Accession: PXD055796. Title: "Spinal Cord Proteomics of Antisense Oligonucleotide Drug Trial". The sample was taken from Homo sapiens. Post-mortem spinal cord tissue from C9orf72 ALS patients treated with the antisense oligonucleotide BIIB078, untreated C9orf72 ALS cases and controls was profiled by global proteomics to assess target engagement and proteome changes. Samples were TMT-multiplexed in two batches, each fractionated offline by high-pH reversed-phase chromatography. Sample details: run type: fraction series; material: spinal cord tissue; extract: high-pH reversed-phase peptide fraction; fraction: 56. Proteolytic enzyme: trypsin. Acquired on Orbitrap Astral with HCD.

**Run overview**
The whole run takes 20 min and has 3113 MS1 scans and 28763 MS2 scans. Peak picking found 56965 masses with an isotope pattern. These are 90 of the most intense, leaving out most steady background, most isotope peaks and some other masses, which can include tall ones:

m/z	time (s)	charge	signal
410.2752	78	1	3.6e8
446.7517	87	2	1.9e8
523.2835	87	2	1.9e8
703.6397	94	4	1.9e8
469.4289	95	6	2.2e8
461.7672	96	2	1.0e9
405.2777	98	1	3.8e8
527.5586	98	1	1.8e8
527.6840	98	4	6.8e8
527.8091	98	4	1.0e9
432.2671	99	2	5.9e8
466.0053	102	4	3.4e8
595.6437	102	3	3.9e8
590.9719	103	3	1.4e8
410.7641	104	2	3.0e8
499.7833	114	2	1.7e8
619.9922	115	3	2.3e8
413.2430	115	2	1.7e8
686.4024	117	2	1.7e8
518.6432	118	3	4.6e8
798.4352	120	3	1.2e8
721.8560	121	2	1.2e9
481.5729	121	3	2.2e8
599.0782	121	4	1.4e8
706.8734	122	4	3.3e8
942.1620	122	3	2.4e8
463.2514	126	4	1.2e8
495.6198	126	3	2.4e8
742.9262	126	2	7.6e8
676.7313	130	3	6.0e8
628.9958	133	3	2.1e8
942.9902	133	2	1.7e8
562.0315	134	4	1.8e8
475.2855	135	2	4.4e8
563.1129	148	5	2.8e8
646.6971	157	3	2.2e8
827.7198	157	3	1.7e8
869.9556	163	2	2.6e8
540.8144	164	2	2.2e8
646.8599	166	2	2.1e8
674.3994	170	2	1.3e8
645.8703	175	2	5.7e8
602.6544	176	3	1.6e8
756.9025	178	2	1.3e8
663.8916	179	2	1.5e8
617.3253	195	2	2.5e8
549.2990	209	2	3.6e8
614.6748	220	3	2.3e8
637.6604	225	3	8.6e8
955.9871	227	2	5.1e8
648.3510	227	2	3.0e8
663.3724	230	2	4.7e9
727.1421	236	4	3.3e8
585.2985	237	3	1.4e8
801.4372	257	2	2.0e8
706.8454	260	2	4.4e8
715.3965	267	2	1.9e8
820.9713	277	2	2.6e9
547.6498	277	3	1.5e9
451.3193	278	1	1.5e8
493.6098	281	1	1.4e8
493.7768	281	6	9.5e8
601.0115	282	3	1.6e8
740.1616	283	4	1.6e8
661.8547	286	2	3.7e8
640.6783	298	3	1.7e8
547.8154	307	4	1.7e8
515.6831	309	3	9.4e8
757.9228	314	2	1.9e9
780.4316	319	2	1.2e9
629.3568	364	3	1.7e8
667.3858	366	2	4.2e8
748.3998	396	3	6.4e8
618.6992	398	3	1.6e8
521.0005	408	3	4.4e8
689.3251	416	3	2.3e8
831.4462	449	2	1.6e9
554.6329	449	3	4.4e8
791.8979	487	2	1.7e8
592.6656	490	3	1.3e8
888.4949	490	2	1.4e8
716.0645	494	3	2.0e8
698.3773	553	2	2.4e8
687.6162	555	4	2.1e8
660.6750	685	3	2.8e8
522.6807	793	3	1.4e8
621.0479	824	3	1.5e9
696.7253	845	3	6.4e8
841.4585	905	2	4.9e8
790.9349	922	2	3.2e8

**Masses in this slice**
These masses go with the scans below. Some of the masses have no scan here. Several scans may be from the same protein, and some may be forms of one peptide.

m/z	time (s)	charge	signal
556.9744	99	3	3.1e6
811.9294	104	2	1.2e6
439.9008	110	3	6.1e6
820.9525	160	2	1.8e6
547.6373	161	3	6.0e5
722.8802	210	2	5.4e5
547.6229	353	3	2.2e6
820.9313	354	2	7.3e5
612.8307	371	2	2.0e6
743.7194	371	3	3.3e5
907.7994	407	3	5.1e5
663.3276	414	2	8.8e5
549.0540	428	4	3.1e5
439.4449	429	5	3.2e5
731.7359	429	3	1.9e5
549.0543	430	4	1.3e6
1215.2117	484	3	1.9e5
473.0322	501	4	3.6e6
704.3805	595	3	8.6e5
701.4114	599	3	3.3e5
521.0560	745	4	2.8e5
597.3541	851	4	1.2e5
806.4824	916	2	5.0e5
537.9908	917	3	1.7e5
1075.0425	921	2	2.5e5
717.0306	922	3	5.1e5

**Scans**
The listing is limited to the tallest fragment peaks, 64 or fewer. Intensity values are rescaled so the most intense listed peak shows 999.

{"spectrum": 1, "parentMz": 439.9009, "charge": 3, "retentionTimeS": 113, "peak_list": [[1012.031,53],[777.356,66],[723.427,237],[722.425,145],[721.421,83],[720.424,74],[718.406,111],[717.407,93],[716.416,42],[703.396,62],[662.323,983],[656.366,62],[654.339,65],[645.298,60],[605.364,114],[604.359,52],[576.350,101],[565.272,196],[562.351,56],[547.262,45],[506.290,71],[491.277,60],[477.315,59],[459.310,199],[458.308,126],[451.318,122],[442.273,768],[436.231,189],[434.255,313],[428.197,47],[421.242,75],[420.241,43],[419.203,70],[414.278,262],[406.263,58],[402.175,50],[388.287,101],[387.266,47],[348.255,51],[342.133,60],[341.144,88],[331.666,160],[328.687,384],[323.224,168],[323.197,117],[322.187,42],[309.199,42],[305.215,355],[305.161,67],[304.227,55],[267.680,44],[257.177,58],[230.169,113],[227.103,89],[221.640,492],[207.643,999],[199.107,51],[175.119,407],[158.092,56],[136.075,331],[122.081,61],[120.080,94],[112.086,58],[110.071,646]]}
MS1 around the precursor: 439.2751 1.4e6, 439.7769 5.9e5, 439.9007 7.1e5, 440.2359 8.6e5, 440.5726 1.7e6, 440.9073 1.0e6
Ranked matches:
- [TMTpro]-HVDPENFR (near certain, 99%)
Source protein: Hemoglobin subunit beta (HBB, P68871) (or a close relative)
Fragment assignments: Imm-H 110.071, Imm-R-NH3 112.086, Imm-F 120.080, y1-NH3 158.092, y1 175.119, internal-PE-CO 199.107, b1++ 221.640, internal-PE 227.103, y2-NH3 305.161, intact tag 305.215, y2 322.187, b3++ 328.687, y5++ 331.666, internal-PEN 341.144, a1 414.278, y3-NH3 419.203, y3 436.231, b1 442.273, y4-H2O 547.262, y4 565.272, y5-NH3 645.298, b3 656.366, y5 662.323, y6 777.356

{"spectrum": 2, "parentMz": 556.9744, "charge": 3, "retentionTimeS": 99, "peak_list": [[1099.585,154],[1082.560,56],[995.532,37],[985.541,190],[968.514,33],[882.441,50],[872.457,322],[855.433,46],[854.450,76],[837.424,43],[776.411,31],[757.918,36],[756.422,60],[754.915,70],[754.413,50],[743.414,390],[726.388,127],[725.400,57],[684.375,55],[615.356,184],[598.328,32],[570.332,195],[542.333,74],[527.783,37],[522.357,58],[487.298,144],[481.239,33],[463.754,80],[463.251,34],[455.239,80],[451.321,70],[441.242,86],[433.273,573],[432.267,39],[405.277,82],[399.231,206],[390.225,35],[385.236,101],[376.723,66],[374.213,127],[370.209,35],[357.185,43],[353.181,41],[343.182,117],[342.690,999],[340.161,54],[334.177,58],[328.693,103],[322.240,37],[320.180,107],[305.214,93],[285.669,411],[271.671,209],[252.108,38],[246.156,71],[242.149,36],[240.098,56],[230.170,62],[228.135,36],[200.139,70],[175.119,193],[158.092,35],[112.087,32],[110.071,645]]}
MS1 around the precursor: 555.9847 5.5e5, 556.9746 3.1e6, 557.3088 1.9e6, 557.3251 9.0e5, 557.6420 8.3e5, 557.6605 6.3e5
Ranked matches:
- [TMTpro]-QHNLEQQIQAR (near certain, 99%)
Source protein: Spectrin alpha chain, non-erythrocytic 1 (SPTAN1, Q13813)
Fragment assignments: Imm-H 110.071, Imm-R-NH3 112.087, y1-NH3 158.092, y1 175.119, internal-NL-CO 200.139, internal-NL 228.135, internal-QI 242.149, y2 246.156, internal-HN 252.108, b2++ 285.669, intact tag 305.214, b3-NH3++ 334.177, b3++ 342.690, y3-NH3 357.185, internal-QQI 370.209, y3 374.213, b4-H2O++ 390.225, b4++ 399.231, a1 405.277, b1 433.273, internal-QIQA 441.242, b5-NH3++ 455.239, b5++ 463.754, y4 487.298, b6++ 527.783, a2 542.333, b2 570.332, y5-NH3 598.328, y5 615.356, b3 684.375, y6-NH3 726.388, y6 743.414, y7-H2O 854.450, y7-NH3 855.433, y7 872.457, y8-NH3 968.514, y8 985.541, y9-NH3 1082.560, y9 1099.585

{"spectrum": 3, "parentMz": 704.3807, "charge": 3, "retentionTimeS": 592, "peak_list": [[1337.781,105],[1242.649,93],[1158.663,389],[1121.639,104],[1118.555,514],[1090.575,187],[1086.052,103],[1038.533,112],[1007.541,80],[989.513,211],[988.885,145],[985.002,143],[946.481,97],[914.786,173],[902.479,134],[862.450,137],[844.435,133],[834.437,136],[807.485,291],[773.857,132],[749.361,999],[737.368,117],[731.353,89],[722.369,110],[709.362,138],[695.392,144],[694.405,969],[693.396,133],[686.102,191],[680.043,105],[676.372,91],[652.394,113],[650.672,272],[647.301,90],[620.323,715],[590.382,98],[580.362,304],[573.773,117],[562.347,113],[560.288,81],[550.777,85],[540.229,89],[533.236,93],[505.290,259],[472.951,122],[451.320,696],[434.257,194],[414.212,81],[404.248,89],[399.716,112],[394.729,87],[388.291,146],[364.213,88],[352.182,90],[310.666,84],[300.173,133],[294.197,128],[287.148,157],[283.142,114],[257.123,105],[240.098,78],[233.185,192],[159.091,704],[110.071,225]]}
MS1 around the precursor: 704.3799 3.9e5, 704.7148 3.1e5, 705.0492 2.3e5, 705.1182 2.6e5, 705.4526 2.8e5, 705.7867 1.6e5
Ranked matches:
- [TMTpro]-EAN[Deamidated]ELQQWINEK[TMTpro] (near certain, 99%)
Source protein: Spectrin alpha chain, non-erythrocytic 1 (SPTAN1, Q13813)
Fragment assignments: Imm-W 159.091, internal-QQ 257.123, internal-WI 300.173, y4++ 404.248, internal-WIN 414.212, b1 434.257, y1 451.320, b2 505.290, y2-H2O 562.347, y2 580.362, b3 620.323, y3 694.405, b4-H2O 731.353, b4 749.361, y4 807.485, b5-H2O 844.435, b5 862.450, a7 1090.575, b7 1118.555, y6 1121.639

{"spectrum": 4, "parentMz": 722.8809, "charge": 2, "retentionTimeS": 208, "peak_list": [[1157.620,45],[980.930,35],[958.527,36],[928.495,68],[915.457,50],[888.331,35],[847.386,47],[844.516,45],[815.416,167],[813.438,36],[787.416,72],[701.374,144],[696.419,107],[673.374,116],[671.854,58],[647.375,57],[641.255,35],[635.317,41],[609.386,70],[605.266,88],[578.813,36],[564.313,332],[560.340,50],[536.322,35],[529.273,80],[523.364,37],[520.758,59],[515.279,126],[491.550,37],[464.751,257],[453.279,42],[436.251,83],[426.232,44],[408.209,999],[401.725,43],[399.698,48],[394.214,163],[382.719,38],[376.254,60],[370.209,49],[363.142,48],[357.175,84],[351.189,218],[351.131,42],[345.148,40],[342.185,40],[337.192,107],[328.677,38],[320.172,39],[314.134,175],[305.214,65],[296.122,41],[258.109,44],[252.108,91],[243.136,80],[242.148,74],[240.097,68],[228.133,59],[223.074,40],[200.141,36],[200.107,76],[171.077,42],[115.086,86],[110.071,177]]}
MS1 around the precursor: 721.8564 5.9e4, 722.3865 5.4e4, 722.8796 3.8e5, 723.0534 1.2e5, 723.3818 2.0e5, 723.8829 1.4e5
Ranked matches:
- [TMTpro]-MQHNLEQQI (very likely, 95%)
Source protein: Spectrin alpha chain, non-erythrocytic 1 (SPTAN1, Q13813) (or a close relative)
Fragment assignments: Imm-H 110.071, internal-NL-CO 200.141, internal-NL 228.133, internal-EQ-H2O 240.097, y2-H2O 242.148, y2-NH3 243.136, internal-HN 252.108, internal-EQ 258.109, intact tag 305.214, internal-NLE 357.175, y3-H2O 370.209, b4-NH3++ 399.698, b4++ 408.209, b1 436.251, b5++ 464.751, b6-NH3++ 520.758, b6++ 529.273, a2 536.322, b2 564.313, a3 673.374, b3 701.374, a4 787.416, b4 815.416, b5 928.495

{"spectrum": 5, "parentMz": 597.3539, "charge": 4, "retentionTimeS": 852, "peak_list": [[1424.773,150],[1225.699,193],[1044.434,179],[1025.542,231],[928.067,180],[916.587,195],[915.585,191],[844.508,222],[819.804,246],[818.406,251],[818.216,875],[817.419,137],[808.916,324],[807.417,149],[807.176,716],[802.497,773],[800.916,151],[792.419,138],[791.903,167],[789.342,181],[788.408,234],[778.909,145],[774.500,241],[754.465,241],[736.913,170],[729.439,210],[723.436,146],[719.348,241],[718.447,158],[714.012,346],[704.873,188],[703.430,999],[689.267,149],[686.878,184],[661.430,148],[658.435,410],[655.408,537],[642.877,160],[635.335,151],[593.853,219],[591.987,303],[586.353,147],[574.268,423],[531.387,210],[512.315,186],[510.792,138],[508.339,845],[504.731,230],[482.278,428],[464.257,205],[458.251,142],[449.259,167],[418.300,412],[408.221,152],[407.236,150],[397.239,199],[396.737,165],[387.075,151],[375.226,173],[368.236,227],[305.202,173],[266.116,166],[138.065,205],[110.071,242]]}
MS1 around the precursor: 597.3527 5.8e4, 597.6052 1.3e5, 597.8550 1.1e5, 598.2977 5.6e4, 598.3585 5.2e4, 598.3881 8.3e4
Ranked matches:
- [TMTpro]-LLGN[Deamidated]VLVC[Carbamidomethyl]VLAHHFGK[TMTpro] (near certain, 98%)
Source protein: Hemoglobin subunit beta (HBB, P68871) (or a close relative)
Fragment assignments: Imm-H 110.071, y4++ 396.737, b1 418.300, y9+++ 458.251, y2 508.339, b2 531.387, y3 655.408, y9++ 686.878, b4 703.430, a5 774.500, b5 802.497, b6 915.585, b6 13C 916.587

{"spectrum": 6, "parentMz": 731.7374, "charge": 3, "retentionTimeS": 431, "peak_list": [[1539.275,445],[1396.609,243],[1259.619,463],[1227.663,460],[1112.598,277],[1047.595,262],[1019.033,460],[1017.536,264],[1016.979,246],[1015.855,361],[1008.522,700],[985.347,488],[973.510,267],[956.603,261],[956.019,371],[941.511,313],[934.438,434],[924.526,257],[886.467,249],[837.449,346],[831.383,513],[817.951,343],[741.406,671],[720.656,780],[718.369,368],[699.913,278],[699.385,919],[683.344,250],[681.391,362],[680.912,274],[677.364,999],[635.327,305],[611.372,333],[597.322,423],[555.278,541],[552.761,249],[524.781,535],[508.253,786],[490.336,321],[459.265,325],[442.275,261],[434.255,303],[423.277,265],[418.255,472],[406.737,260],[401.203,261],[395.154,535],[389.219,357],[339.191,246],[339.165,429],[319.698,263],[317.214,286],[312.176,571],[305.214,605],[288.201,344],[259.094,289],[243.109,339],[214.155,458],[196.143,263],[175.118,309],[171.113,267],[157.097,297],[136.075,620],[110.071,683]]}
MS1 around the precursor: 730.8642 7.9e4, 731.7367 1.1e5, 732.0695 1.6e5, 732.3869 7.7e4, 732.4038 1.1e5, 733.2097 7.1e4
Ranked matches:
- [TMTpro]-TRDELEVIHLIEEHR (very likely, 90%)
Source protein: RNA-binding protein RO60 (RO60, P10155)
Fragment assignments: Imm-H 110.071, y1 175.118, intact tag 305.214, y2 312.176, b6++ 524.781, y5 683.344, b9++ 699.385, b13++ 941.511

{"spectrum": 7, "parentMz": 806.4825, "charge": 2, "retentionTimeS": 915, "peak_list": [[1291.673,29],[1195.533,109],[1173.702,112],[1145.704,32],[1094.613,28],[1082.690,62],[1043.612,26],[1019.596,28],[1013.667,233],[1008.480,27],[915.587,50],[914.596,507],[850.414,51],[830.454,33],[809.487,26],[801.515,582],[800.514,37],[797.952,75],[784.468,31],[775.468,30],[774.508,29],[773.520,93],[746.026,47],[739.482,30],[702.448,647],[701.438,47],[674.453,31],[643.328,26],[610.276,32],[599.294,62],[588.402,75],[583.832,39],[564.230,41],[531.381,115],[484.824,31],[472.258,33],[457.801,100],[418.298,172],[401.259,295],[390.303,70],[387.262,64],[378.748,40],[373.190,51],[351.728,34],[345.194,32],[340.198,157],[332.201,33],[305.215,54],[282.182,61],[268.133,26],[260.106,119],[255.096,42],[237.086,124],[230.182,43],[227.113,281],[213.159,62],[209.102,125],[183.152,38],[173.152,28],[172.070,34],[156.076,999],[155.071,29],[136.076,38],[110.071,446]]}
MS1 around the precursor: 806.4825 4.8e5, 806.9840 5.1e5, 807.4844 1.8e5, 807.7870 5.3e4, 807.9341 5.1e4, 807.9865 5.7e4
Ranked matches:
- [TMTpro]-LLGNVLVC[Carbamidomethyl]VLAH (near certain, 99%)
Source protein: Hemoglobin subunit beta (HBB, P68871) (or a close relative)
Fragment assignments: Imm-H 110.071, y1 156.076, internal-GN 172.070, y2-H2O 209.102, internal-VL 213.159, y2 227.113, internal-VC[Carbamidomethyl] 260.106, intact tag 305.215, y3 340.198, internal-LVC[Carbamidomethyl] 373.190, a1 390.303, b1 418.298, internal-VLVC[Carbamidomethyl] 472.258, b2 531.381, b3 588.402, y5 599.294, a4 674.453, b4 702.448, a5 773.520, b5 801.515, b6 914.596, b7 1013.667, a8 1145.704, b8 1173.702

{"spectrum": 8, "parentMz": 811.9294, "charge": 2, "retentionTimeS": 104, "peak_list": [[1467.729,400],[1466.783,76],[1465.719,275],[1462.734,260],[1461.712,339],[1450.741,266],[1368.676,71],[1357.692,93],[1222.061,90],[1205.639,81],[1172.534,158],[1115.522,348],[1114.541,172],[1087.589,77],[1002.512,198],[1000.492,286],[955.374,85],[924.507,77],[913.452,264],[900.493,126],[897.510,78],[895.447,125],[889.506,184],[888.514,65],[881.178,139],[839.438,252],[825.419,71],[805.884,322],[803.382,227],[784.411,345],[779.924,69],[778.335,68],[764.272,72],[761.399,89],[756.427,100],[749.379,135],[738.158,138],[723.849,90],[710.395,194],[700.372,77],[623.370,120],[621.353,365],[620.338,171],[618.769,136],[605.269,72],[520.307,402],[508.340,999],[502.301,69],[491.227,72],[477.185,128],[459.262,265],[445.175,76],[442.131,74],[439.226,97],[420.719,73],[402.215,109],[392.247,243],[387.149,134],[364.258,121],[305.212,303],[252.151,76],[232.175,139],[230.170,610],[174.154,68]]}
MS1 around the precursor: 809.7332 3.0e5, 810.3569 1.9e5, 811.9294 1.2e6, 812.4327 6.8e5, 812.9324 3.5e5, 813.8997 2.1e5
Ranked matches:
- [TMTpro]-SQTYESDGK[TMTpro] (near certain, 99%)
Source protein: Disintegrin and metalloproteinase domain-containing protein 9 (ADAM9, Q13443)
Fragment assignments: intact tag 305.212, a1 364.258, b1 392.247, b2-H2O 502.301, y2 508.340, b2 520.307, b3 621.353, y3 623.370, y4 710.395, b4 784.411, y5 839.438, b5-H2O 895.447, b5 913.452, b6 1000.492, y6 1002.512, b7 1115.522, b8 1172.534

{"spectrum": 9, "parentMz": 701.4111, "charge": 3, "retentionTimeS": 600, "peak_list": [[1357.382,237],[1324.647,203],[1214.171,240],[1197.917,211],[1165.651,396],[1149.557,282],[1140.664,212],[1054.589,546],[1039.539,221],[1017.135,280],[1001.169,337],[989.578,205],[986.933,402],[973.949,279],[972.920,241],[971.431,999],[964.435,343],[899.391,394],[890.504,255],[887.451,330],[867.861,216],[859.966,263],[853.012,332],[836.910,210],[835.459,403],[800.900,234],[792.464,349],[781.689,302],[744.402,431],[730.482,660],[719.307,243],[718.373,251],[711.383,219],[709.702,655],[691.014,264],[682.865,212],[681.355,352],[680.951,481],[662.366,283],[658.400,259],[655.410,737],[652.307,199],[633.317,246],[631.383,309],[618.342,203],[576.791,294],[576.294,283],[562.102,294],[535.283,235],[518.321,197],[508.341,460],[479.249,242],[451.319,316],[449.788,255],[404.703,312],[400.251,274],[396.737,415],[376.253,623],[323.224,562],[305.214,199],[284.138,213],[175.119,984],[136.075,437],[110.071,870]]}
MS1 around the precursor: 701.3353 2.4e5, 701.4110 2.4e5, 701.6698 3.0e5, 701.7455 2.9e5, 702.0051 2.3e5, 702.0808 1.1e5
Against scan 5, this peptide measures about 284.18 Da lighter. Shared peaks include that scan's y2, y3 and y4++. Shifted by that mass: scan 5's b5 to 518.321 (b2 here).
Ranked matches:
- [TMTpro]-NVLVC[Carbamidomethyl]VLAHHFGK[TMTpro] (near certain, 99%)
Source protein: Hemoglobin subunit beta (HBB, P68871) (or a close relative)
Fragment assignments: Imm-H 110.071, intact tag 305.214, y4++ 396.737, y1 451.319, y2 508.341, b2 518.321, y3 655.410, b4 730.482, y4 792.464, b5 890.504, b6 989.578

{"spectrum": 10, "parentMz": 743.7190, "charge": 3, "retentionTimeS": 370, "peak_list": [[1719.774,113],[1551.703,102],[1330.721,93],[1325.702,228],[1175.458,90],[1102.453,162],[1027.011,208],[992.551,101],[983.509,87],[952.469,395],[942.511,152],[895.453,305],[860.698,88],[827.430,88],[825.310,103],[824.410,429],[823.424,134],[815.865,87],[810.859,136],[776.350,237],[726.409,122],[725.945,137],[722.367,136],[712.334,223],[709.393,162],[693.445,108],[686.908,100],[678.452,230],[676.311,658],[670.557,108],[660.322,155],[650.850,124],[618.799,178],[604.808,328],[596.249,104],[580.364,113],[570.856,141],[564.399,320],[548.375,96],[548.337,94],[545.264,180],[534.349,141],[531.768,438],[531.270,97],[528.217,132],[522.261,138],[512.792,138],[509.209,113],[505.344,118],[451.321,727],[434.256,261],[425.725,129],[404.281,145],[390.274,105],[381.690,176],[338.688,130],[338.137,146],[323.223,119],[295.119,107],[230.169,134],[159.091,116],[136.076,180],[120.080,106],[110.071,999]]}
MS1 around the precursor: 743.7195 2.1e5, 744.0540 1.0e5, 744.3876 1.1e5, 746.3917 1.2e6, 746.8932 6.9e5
Ranked matches:
- [TMTpro]-Q[Deamidated]FQDAGHFDAENIK[TMTpro] (very likely, 95%)
Source protein: Spectrin alpha chain, non-erythrocytic 1 (SPTAN1, Q13813)
Fragment assignments: Imm-H 110.071, Imm-F 120.080, b1 434.256, y1 451.321, b7++ 545.264, y2 564.399, b8++ 618.799, b9++ 676.311, y3 678.452, b3 709.393, b11++ 776.350, b4 824.410, b5 895.453, b6 952.469, b11 1551.703

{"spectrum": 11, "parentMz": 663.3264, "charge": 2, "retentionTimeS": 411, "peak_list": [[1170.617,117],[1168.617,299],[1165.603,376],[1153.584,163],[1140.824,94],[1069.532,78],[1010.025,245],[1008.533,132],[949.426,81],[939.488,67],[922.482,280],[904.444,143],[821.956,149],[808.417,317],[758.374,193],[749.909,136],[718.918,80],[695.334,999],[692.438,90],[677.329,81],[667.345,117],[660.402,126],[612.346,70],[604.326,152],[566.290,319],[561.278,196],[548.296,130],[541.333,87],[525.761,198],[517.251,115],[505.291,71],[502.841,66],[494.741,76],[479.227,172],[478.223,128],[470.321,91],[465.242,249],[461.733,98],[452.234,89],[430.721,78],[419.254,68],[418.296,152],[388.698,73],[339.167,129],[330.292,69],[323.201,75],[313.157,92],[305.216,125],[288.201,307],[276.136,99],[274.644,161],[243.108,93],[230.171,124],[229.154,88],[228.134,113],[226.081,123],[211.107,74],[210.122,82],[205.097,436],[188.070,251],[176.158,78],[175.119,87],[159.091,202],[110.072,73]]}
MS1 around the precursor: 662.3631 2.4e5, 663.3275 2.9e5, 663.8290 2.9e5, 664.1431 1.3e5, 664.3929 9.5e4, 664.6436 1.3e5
Ranked matches:
- [TMTpro]-C[Carbamidomethyl]TELNQAW (near certain, 99%)
Source protein: Spectrin alpha chain, non-erythrocytic 1 (SPTAN1, Q13813)
Fragment assignments: Imm-W 159.091, y1 205.097, y2 276.136, intact tag 305.216, b1 465.242, b2 566.290, a3 667.345, b3-H2O 677.329, b3 695.334, b4 808.417, b5-H2O 904.444

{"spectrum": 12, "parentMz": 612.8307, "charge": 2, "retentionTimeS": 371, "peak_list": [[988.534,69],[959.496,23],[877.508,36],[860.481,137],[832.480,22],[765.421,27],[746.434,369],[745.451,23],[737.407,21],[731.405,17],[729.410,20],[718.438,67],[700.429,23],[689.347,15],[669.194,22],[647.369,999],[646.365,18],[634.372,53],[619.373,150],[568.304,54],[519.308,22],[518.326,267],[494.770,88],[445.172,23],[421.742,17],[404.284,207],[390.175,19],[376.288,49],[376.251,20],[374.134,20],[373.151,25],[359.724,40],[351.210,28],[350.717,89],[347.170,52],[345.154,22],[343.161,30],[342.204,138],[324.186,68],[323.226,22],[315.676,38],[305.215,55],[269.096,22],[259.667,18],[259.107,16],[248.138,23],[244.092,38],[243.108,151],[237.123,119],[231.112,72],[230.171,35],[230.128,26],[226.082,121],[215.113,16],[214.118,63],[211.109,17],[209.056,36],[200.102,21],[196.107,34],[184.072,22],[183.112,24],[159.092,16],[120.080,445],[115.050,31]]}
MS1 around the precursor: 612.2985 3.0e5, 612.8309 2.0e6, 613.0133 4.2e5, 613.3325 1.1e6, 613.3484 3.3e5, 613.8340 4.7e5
Ranked matches:
- [TMTpro]-VNEVNQFA (near certain, 98%)
Source protein: Spectrin alpha chain, non-erythrocytic 1 (SPTAN1, Q13813)
Fragment assignments: Imm-F 120.080, internal-VN 214.118, internal-NQ-CO 215.113, internal-NE-H2O 226.082, y2 237.123, internal-NQ 243.108, internal-NE 244.092, intact tag 305.215, internal-NEV 343.161, y3-H2O 347.170, a1 376.288, internal-NQF 390.175, b1 404.284, b2 518.326, a3 619.373, b3 647.369, a4 718.438, b4-NH3 729.410, b4 746.434, a5 832.480, b5 860.481, b6 988.534

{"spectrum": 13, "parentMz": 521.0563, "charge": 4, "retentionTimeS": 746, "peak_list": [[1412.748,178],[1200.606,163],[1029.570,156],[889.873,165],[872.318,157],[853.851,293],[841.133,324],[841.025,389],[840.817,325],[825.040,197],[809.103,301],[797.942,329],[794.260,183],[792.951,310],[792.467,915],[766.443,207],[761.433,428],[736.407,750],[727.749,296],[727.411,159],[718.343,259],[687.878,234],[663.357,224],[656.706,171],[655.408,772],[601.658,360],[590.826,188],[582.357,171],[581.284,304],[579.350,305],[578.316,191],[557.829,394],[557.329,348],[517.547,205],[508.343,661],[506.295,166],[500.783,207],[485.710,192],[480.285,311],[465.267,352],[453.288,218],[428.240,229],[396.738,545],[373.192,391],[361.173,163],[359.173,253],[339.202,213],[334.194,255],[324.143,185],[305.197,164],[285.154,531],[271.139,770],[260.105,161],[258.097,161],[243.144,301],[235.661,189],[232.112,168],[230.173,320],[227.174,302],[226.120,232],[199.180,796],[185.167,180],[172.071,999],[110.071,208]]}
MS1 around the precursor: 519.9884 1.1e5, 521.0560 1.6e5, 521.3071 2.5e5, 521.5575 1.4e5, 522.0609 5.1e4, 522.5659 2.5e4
Against scan 9, this peptide measures about 21.02 Da lighter. Recurring here: that scan's y2, y3, y4 and y4++.
Ranked matches:
- LLGNVLVC[Carbamidomethyl]VLAHHFGK[TMTpro] (near certain, 99%)
Source protein: Hemoglobin subunit beta (HBB, P68871) (or a close relative)
Fragment assignments: Imm-H 110.071, a2 199.180, b2 227.174, internal-GNV 271.139, internal-LGN 285.154, y6+++ 334.194, internal-VC[Carbamidomethyl]V 359.173, internal-LVC[Carbamidomethyl] 373.192, y4++ 396.738, y5++ 465.267, b5-NH3 480.285, y6++ 500.783, y2 508.343, y7++ 557.329, y7++ 13C 557.829, y3 655.408, y15+++ 656.706, y10++ 736.407, y4 792.467, y11++ 792.951

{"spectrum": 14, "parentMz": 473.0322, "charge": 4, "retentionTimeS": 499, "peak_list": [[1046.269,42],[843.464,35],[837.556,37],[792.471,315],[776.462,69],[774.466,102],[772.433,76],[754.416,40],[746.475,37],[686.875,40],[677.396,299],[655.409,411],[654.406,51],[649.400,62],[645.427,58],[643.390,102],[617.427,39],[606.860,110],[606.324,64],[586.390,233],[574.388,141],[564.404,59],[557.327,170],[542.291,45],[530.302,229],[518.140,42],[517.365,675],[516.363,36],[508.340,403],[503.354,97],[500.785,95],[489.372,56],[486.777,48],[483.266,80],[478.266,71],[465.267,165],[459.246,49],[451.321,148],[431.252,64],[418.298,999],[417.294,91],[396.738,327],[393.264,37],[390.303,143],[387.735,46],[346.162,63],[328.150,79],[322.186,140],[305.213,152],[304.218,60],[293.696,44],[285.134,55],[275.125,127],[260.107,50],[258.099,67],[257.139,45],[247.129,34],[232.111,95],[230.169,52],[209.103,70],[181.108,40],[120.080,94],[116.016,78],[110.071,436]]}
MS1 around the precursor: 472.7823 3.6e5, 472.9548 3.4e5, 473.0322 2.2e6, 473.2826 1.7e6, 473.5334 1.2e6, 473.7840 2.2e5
Compared with scan 13, this peptide measures about 192.10 Da lighter. Shared peaks include scan 13's y2, y3, y4, y4++, y5++, y6++ and y7++.
Ranked matches:
- [TMTpro]-LVC[Carbamidomethyl]VLAHHFGK[TMTpro] (near certain, 99%)
Source protein: Hemoglobin subunit beta (HBB, P68871) (or a close relative)
Fragment assignments: Imm-H 110.071, Imm-F 120.080, internal-AH-CO 181.108, internal-AH 209.103, internal-VC[Carbamidomethyl]-CO 232.111, internal-HH-CO 247.129, internal-HF-CO 257.139, internal-VC[Carbamidomethyl] 260.107, internal-HH 275.125, internal-HF 285.134, intact tag 305.213, internal-LAH 322.186, internal-AHH 346.162, a1 390.303, y4++ 396.738, b1 418.298, y1 451.321, internal-LAHH 459.246, y5++ 465.267, a2 489.372, y6++ 500.785, y2 508.340, b2 517.365, y7++ 557.327, y8++ 606.860, a3 649.400, y3 655.409, b3 677.396, y9++ 686.875, b4 776.462, y4 792.471

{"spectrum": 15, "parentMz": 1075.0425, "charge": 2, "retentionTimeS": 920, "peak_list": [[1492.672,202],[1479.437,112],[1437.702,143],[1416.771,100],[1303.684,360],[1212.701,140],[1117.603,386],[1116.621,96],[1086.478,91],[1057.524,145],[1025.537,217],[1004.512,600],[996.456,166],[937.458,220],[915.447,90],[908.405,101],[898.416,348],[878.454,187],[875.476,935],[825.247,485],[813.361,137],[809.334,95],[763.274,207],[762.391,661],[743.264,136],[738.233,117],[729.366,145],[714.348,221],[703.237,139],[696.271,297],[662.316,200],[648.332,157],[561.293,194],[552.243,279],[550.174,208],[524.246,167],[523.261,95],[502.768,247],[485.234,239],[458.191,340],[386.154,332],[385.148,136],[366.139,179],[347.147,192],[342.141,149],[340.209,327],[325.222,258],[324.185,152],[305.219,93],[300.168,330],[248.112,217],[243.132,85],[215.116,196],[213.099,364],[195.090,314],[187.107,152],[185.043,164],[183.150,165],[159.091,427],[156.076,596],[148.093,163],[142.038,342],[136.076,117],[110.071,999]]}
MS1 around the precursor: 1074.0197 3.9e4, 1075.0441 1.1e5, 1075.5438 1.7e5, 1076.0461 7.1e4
Ranked matches:
- [TMTpro]-NVEDIELWLYEVEGH (near certain, 99%)
Source protein: Spectrin alpha chain, non-erythrocytic 1 (SPTAN1, Q13813)
Fragment assignments: Imm-H 110.071, Imm-Y 136.076, y1 156.076, Imm-W 159.091, y2 213.099, y3 342.141, y5-H2O 552.243, b4 762.391, b5 875.476, b6 1004.512, b7 1117.603, b8 1303.684, b9 1416.771

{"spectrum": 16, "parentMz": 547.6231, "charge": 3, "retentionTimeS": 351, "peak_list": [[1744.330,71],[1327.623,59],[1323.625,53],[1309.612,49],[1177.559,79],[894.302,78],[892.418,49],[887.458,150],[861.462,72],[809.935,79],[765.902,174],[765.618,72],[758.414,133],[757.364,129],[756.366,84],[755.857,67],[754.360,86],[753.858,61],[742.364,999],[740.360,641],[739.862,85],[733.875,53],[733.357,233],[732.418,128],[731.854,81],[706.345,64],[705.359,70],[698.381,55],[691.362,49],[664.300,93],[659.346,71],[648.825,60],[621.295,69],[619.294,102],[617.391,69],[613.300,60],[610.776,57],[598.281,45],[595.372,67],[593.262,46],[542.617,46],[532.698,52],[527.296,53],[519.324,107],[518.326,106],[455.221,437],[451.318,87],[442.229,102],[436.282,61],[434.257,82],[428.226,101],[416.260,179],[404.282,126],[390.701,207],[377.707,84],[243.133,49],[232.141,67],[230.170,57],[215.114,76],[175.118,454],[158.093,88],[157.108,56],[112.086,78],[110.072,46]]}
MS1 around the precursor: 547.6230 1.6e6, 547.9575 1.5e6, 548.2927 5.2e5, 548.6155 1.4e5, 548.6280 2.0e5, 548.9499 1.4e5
Ranked matches:
- [TMTpro]-VNVDEVGGEALGR, carrying a sodium ion in place of a proton (+21.982 Da) at an undetermined site (very likely, 90%)
Source protein: Hemoglobin subunit beta (HBB, P68871) (or a close relative)
Fragment assignments: Imm-R-NH3 112.086, y1-H2O 157.108, y1-NH3 158.093, y1 175.118, y2-NH3 215.114, y2 232.141, b1 404.282, y4 416.260, y9++ 455.221, b2 518.326, y5-H2O 527.296, y12-NH3++ 610.776, b3 617.391, y12++ 619.294, y7 659.346, b4 732.418, y8 758.414, y9-NH3 892.418

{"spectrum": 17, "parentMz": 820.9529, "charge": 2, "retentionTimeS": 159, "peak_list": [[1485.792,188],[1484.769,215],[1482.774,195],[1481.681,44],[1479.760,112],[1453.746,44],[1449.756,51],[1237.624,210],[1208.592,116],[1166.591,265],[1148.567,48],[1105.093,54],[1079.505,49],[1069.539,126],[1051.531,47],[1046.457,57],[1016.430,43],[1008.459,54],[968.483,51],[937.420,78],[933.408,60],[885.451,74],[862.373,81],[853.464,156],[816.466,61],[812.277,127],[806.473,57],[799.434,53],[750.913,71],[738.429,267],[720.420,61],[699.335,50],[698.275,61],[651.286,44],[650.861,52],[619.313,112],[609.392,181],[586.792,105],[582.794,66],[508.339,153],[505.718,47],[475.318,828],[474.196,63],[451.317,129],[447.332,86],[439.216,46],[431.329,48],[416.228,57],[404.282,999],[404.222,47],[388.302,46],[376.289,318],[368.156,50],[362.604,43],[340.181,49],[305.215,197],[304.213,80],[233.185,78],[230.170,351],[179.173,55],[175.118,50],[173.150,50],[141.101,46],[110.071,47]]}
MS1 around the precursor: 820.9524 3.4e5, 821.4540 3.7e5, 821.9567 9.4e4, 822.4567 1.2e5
Ranked matches:
- [TMTpro]-VAPTDDETGK[TMTpro] (near certain, 99%)
Source protein: Spectrin alpha chain, non-erythrocytic 1 (SPTAN1, Q13813)
Fragment assignments: intact tag 305.215, a1 376.289, b1 404.282, a2 447.332, y1 451.317, b2 475.318, y2 508.339, y3 609.392, y9++ 619.313, y4-H2O 720.420, y4 738.429, y5 853.464, b6-H2O 885.451, y6 968.483, y7-H2O 1051.531, y7 1069.539, y8-H2O 1148.567, y8 1166.591, y9 1237.624

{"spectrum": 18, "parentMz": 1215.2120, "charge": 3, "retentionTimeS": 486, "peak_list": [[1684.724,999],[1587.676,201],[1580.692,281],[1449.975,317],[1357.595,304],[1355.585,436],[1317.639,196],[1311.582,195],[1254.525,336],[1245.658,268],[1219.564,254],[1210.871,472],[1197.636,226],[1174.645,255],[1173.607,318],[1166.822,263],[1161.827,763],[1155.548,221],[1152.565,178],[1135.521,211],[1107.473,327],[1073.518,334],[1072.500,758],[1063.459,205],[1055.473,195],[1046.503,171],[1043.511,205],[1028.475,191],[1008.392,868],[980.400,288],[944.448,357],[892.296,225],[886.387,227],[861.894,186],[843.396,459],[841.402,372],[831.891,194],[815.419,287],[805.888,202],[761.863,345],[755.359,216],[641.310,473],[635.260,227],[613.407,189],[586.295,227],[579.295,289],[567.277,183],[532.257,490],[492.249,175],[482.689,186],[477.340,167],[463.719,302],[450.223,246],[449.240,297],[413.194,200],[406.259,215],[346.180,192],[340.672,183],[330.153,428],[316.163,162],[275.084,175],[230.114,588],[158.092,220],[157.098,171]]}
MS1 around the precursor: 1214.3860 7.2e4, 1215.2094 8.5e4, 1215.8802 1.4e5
Ranked matches:
- [TMTpro]-NC[Carbamidomethyl]TYTQVQ[Deamidated]TRSADEPMTTFVVC[Carbamidomethyl]NEC[Carbamidomethyl]GNR (likely, 65%)
- [TMTpro]-NC[Carbamidomethyl]TYTQVQTRSADEPMTTFVVC[Carbamidomethyl]NEC[Carbamidomethyl]GNR with an M+1 precursor (long shot, 20%)
A deamidated peptide is hard to tell from a heavier isotope of the unmodified one.
Source protein: Transcription elongation factor A protein 1 (TCEA1, P23193)
Fragment assignments (first sequence): y1-NH3 158.092, y3 346.180, internal-TTFV 449.240, internal-YTQV 492.249, b2 579.295, y5 635.260, b4 843.396, y7-NH3 892.296, b5 944.448, y8 1008.392, b6-NH3 1055.473, b6 1072.500, y9 1107.473, y10 1254.525, y11 1355.585, y13 1587.676, y14 1684.724

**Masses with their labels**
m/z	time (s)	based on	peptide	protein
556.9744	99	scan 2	[TMTpro]-QHNLEQQIQAR	SPTAN1
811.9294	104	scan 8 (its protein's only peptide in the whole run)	[TMTpro]-SQTYESDGK[TMTpro]	ADAM9 (rests on one peptide)
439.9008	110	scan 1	[TMTpro]-HVDPENFR	HBB (or a close relative)
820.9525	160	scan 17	[TMTpro]-VAPTDDETGK[TMTpro]	SPTAN1
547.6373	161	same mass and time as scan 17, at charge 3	[TMTpro]-VAPTDDETGK[TMTpro]	SPTAN1
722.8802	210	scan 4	[TMTpro]-MQHNLEQQI	SPTAN1 (or a close relative)
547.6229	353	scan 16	[TMTpro]-VNVDEVGGEALGR + a sodium ion in place of a proton (+21.982 Da) (site open)	HBB (or a close relative)
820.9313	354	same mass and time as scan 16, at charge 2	[TMTpro]-VNVDEVGGEALGR with a sodium ion in place of a proton (+21.982 Da) (unlocalised)	HBB (or a close relative)
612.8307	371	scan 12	[TMTpro]-VNEVNQFA	SPTAN1
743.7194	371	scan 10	[TMTpro]-Q[Deamidated]FQDAGHFDAENIK[TMTpro]	SPTAN1
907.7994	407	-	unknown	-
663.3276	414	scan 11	[TMTpro]-C[Carbamidomethyl]TELNQAW	SPTAN1
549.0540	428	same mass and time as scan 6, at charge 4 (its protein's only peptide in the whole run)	[TMTpro]-TRDELEVIHLIEEHR	RO60 (rests on one peptide)
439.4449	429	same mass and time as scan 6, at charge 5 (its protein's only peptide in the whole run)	[TMTpro]-TRDELEVIHLIEEHR	RO60 (rests on one peptide)
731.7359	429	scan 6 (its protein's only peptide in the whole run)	[TMTpro]-TRDELEVIHLIEEHR	RO60 (rests on one peptide)
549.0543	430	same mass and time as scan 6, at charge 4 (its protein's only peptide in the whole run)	[TMTpro]-TRDELEVIHLIEEHR	RO60 (rests on one peptide)
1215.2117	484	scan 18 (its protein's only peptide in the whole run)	[TMTpro]-NC[Carbamidomethyl]TYTQVQ[Deamidated]TRSADEPMTTFVVC[Carbamidomethyl]NEC[Carbamidomethyl]GNR (uncertain)	TCEA1 (rests on one peptide)
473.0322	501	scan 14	[TMTpro]-LVC[Carbamidomethyl]VLAHHFGK[TMTpro]	HBB (or a close relative)
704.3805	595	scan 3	[TMTpro]-EAN[Deamidated]ELQQWINEK[TMTpro]	SPTAN1
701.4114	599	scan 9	[TMTpro]-NVLVC[Carbamidomethyl]VLAHHFGK[TMTpro]	HBB (or a close relative)
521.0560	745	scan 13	LLGNVLVC[Carbamidomethyl]VLAHHFGK[TMTpro]	HBB (or a close relative)
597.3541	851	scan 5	[TMTpro]-LLGN[Deamidated]VLVC[Carbamidomethyl]VLAHHFGK[TMTpro]	HBB (or a close relative)
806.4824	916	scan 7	[TMTpro]-LLGNVLVC[Carbamidomethyl]VLAH	HBB (or a close relative)
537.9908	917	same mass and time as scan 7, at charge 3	[TMTpro]-LLGNVLVC[Carbamidomethyl]VLAH	HBB (or a close relative)
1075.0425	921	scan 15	[TMTpro]-NVEDIELWLYEVEGH	SPTAN1
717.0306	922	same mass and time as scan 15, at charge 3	[TMTpro]-NVEDIELWLYEVEGH	SPTAN1

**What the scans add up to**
- Scans 1, 5, 7, 9, 13, 14 and 16: 6 peptides of Hemoglobin subunit beta (HBB, P68871). These scans cover residues 19-31 and 98-121 of its 147 residues. 1 of the peptides could also come from a close relative.
- Scans 2, 3, 4, 10, 11, 12, 15 and 17: 8 peptides of Spectrin alpha chain, non-erythrocytic 1 (SPTAN1, Q13813). These scans cover residues 205-212, 686-700, 743-756, 960-969, 1099-1110, 1314-1321 and 2304-2315 of its 2472 residues. 1 of the peptides could also come from a close relative.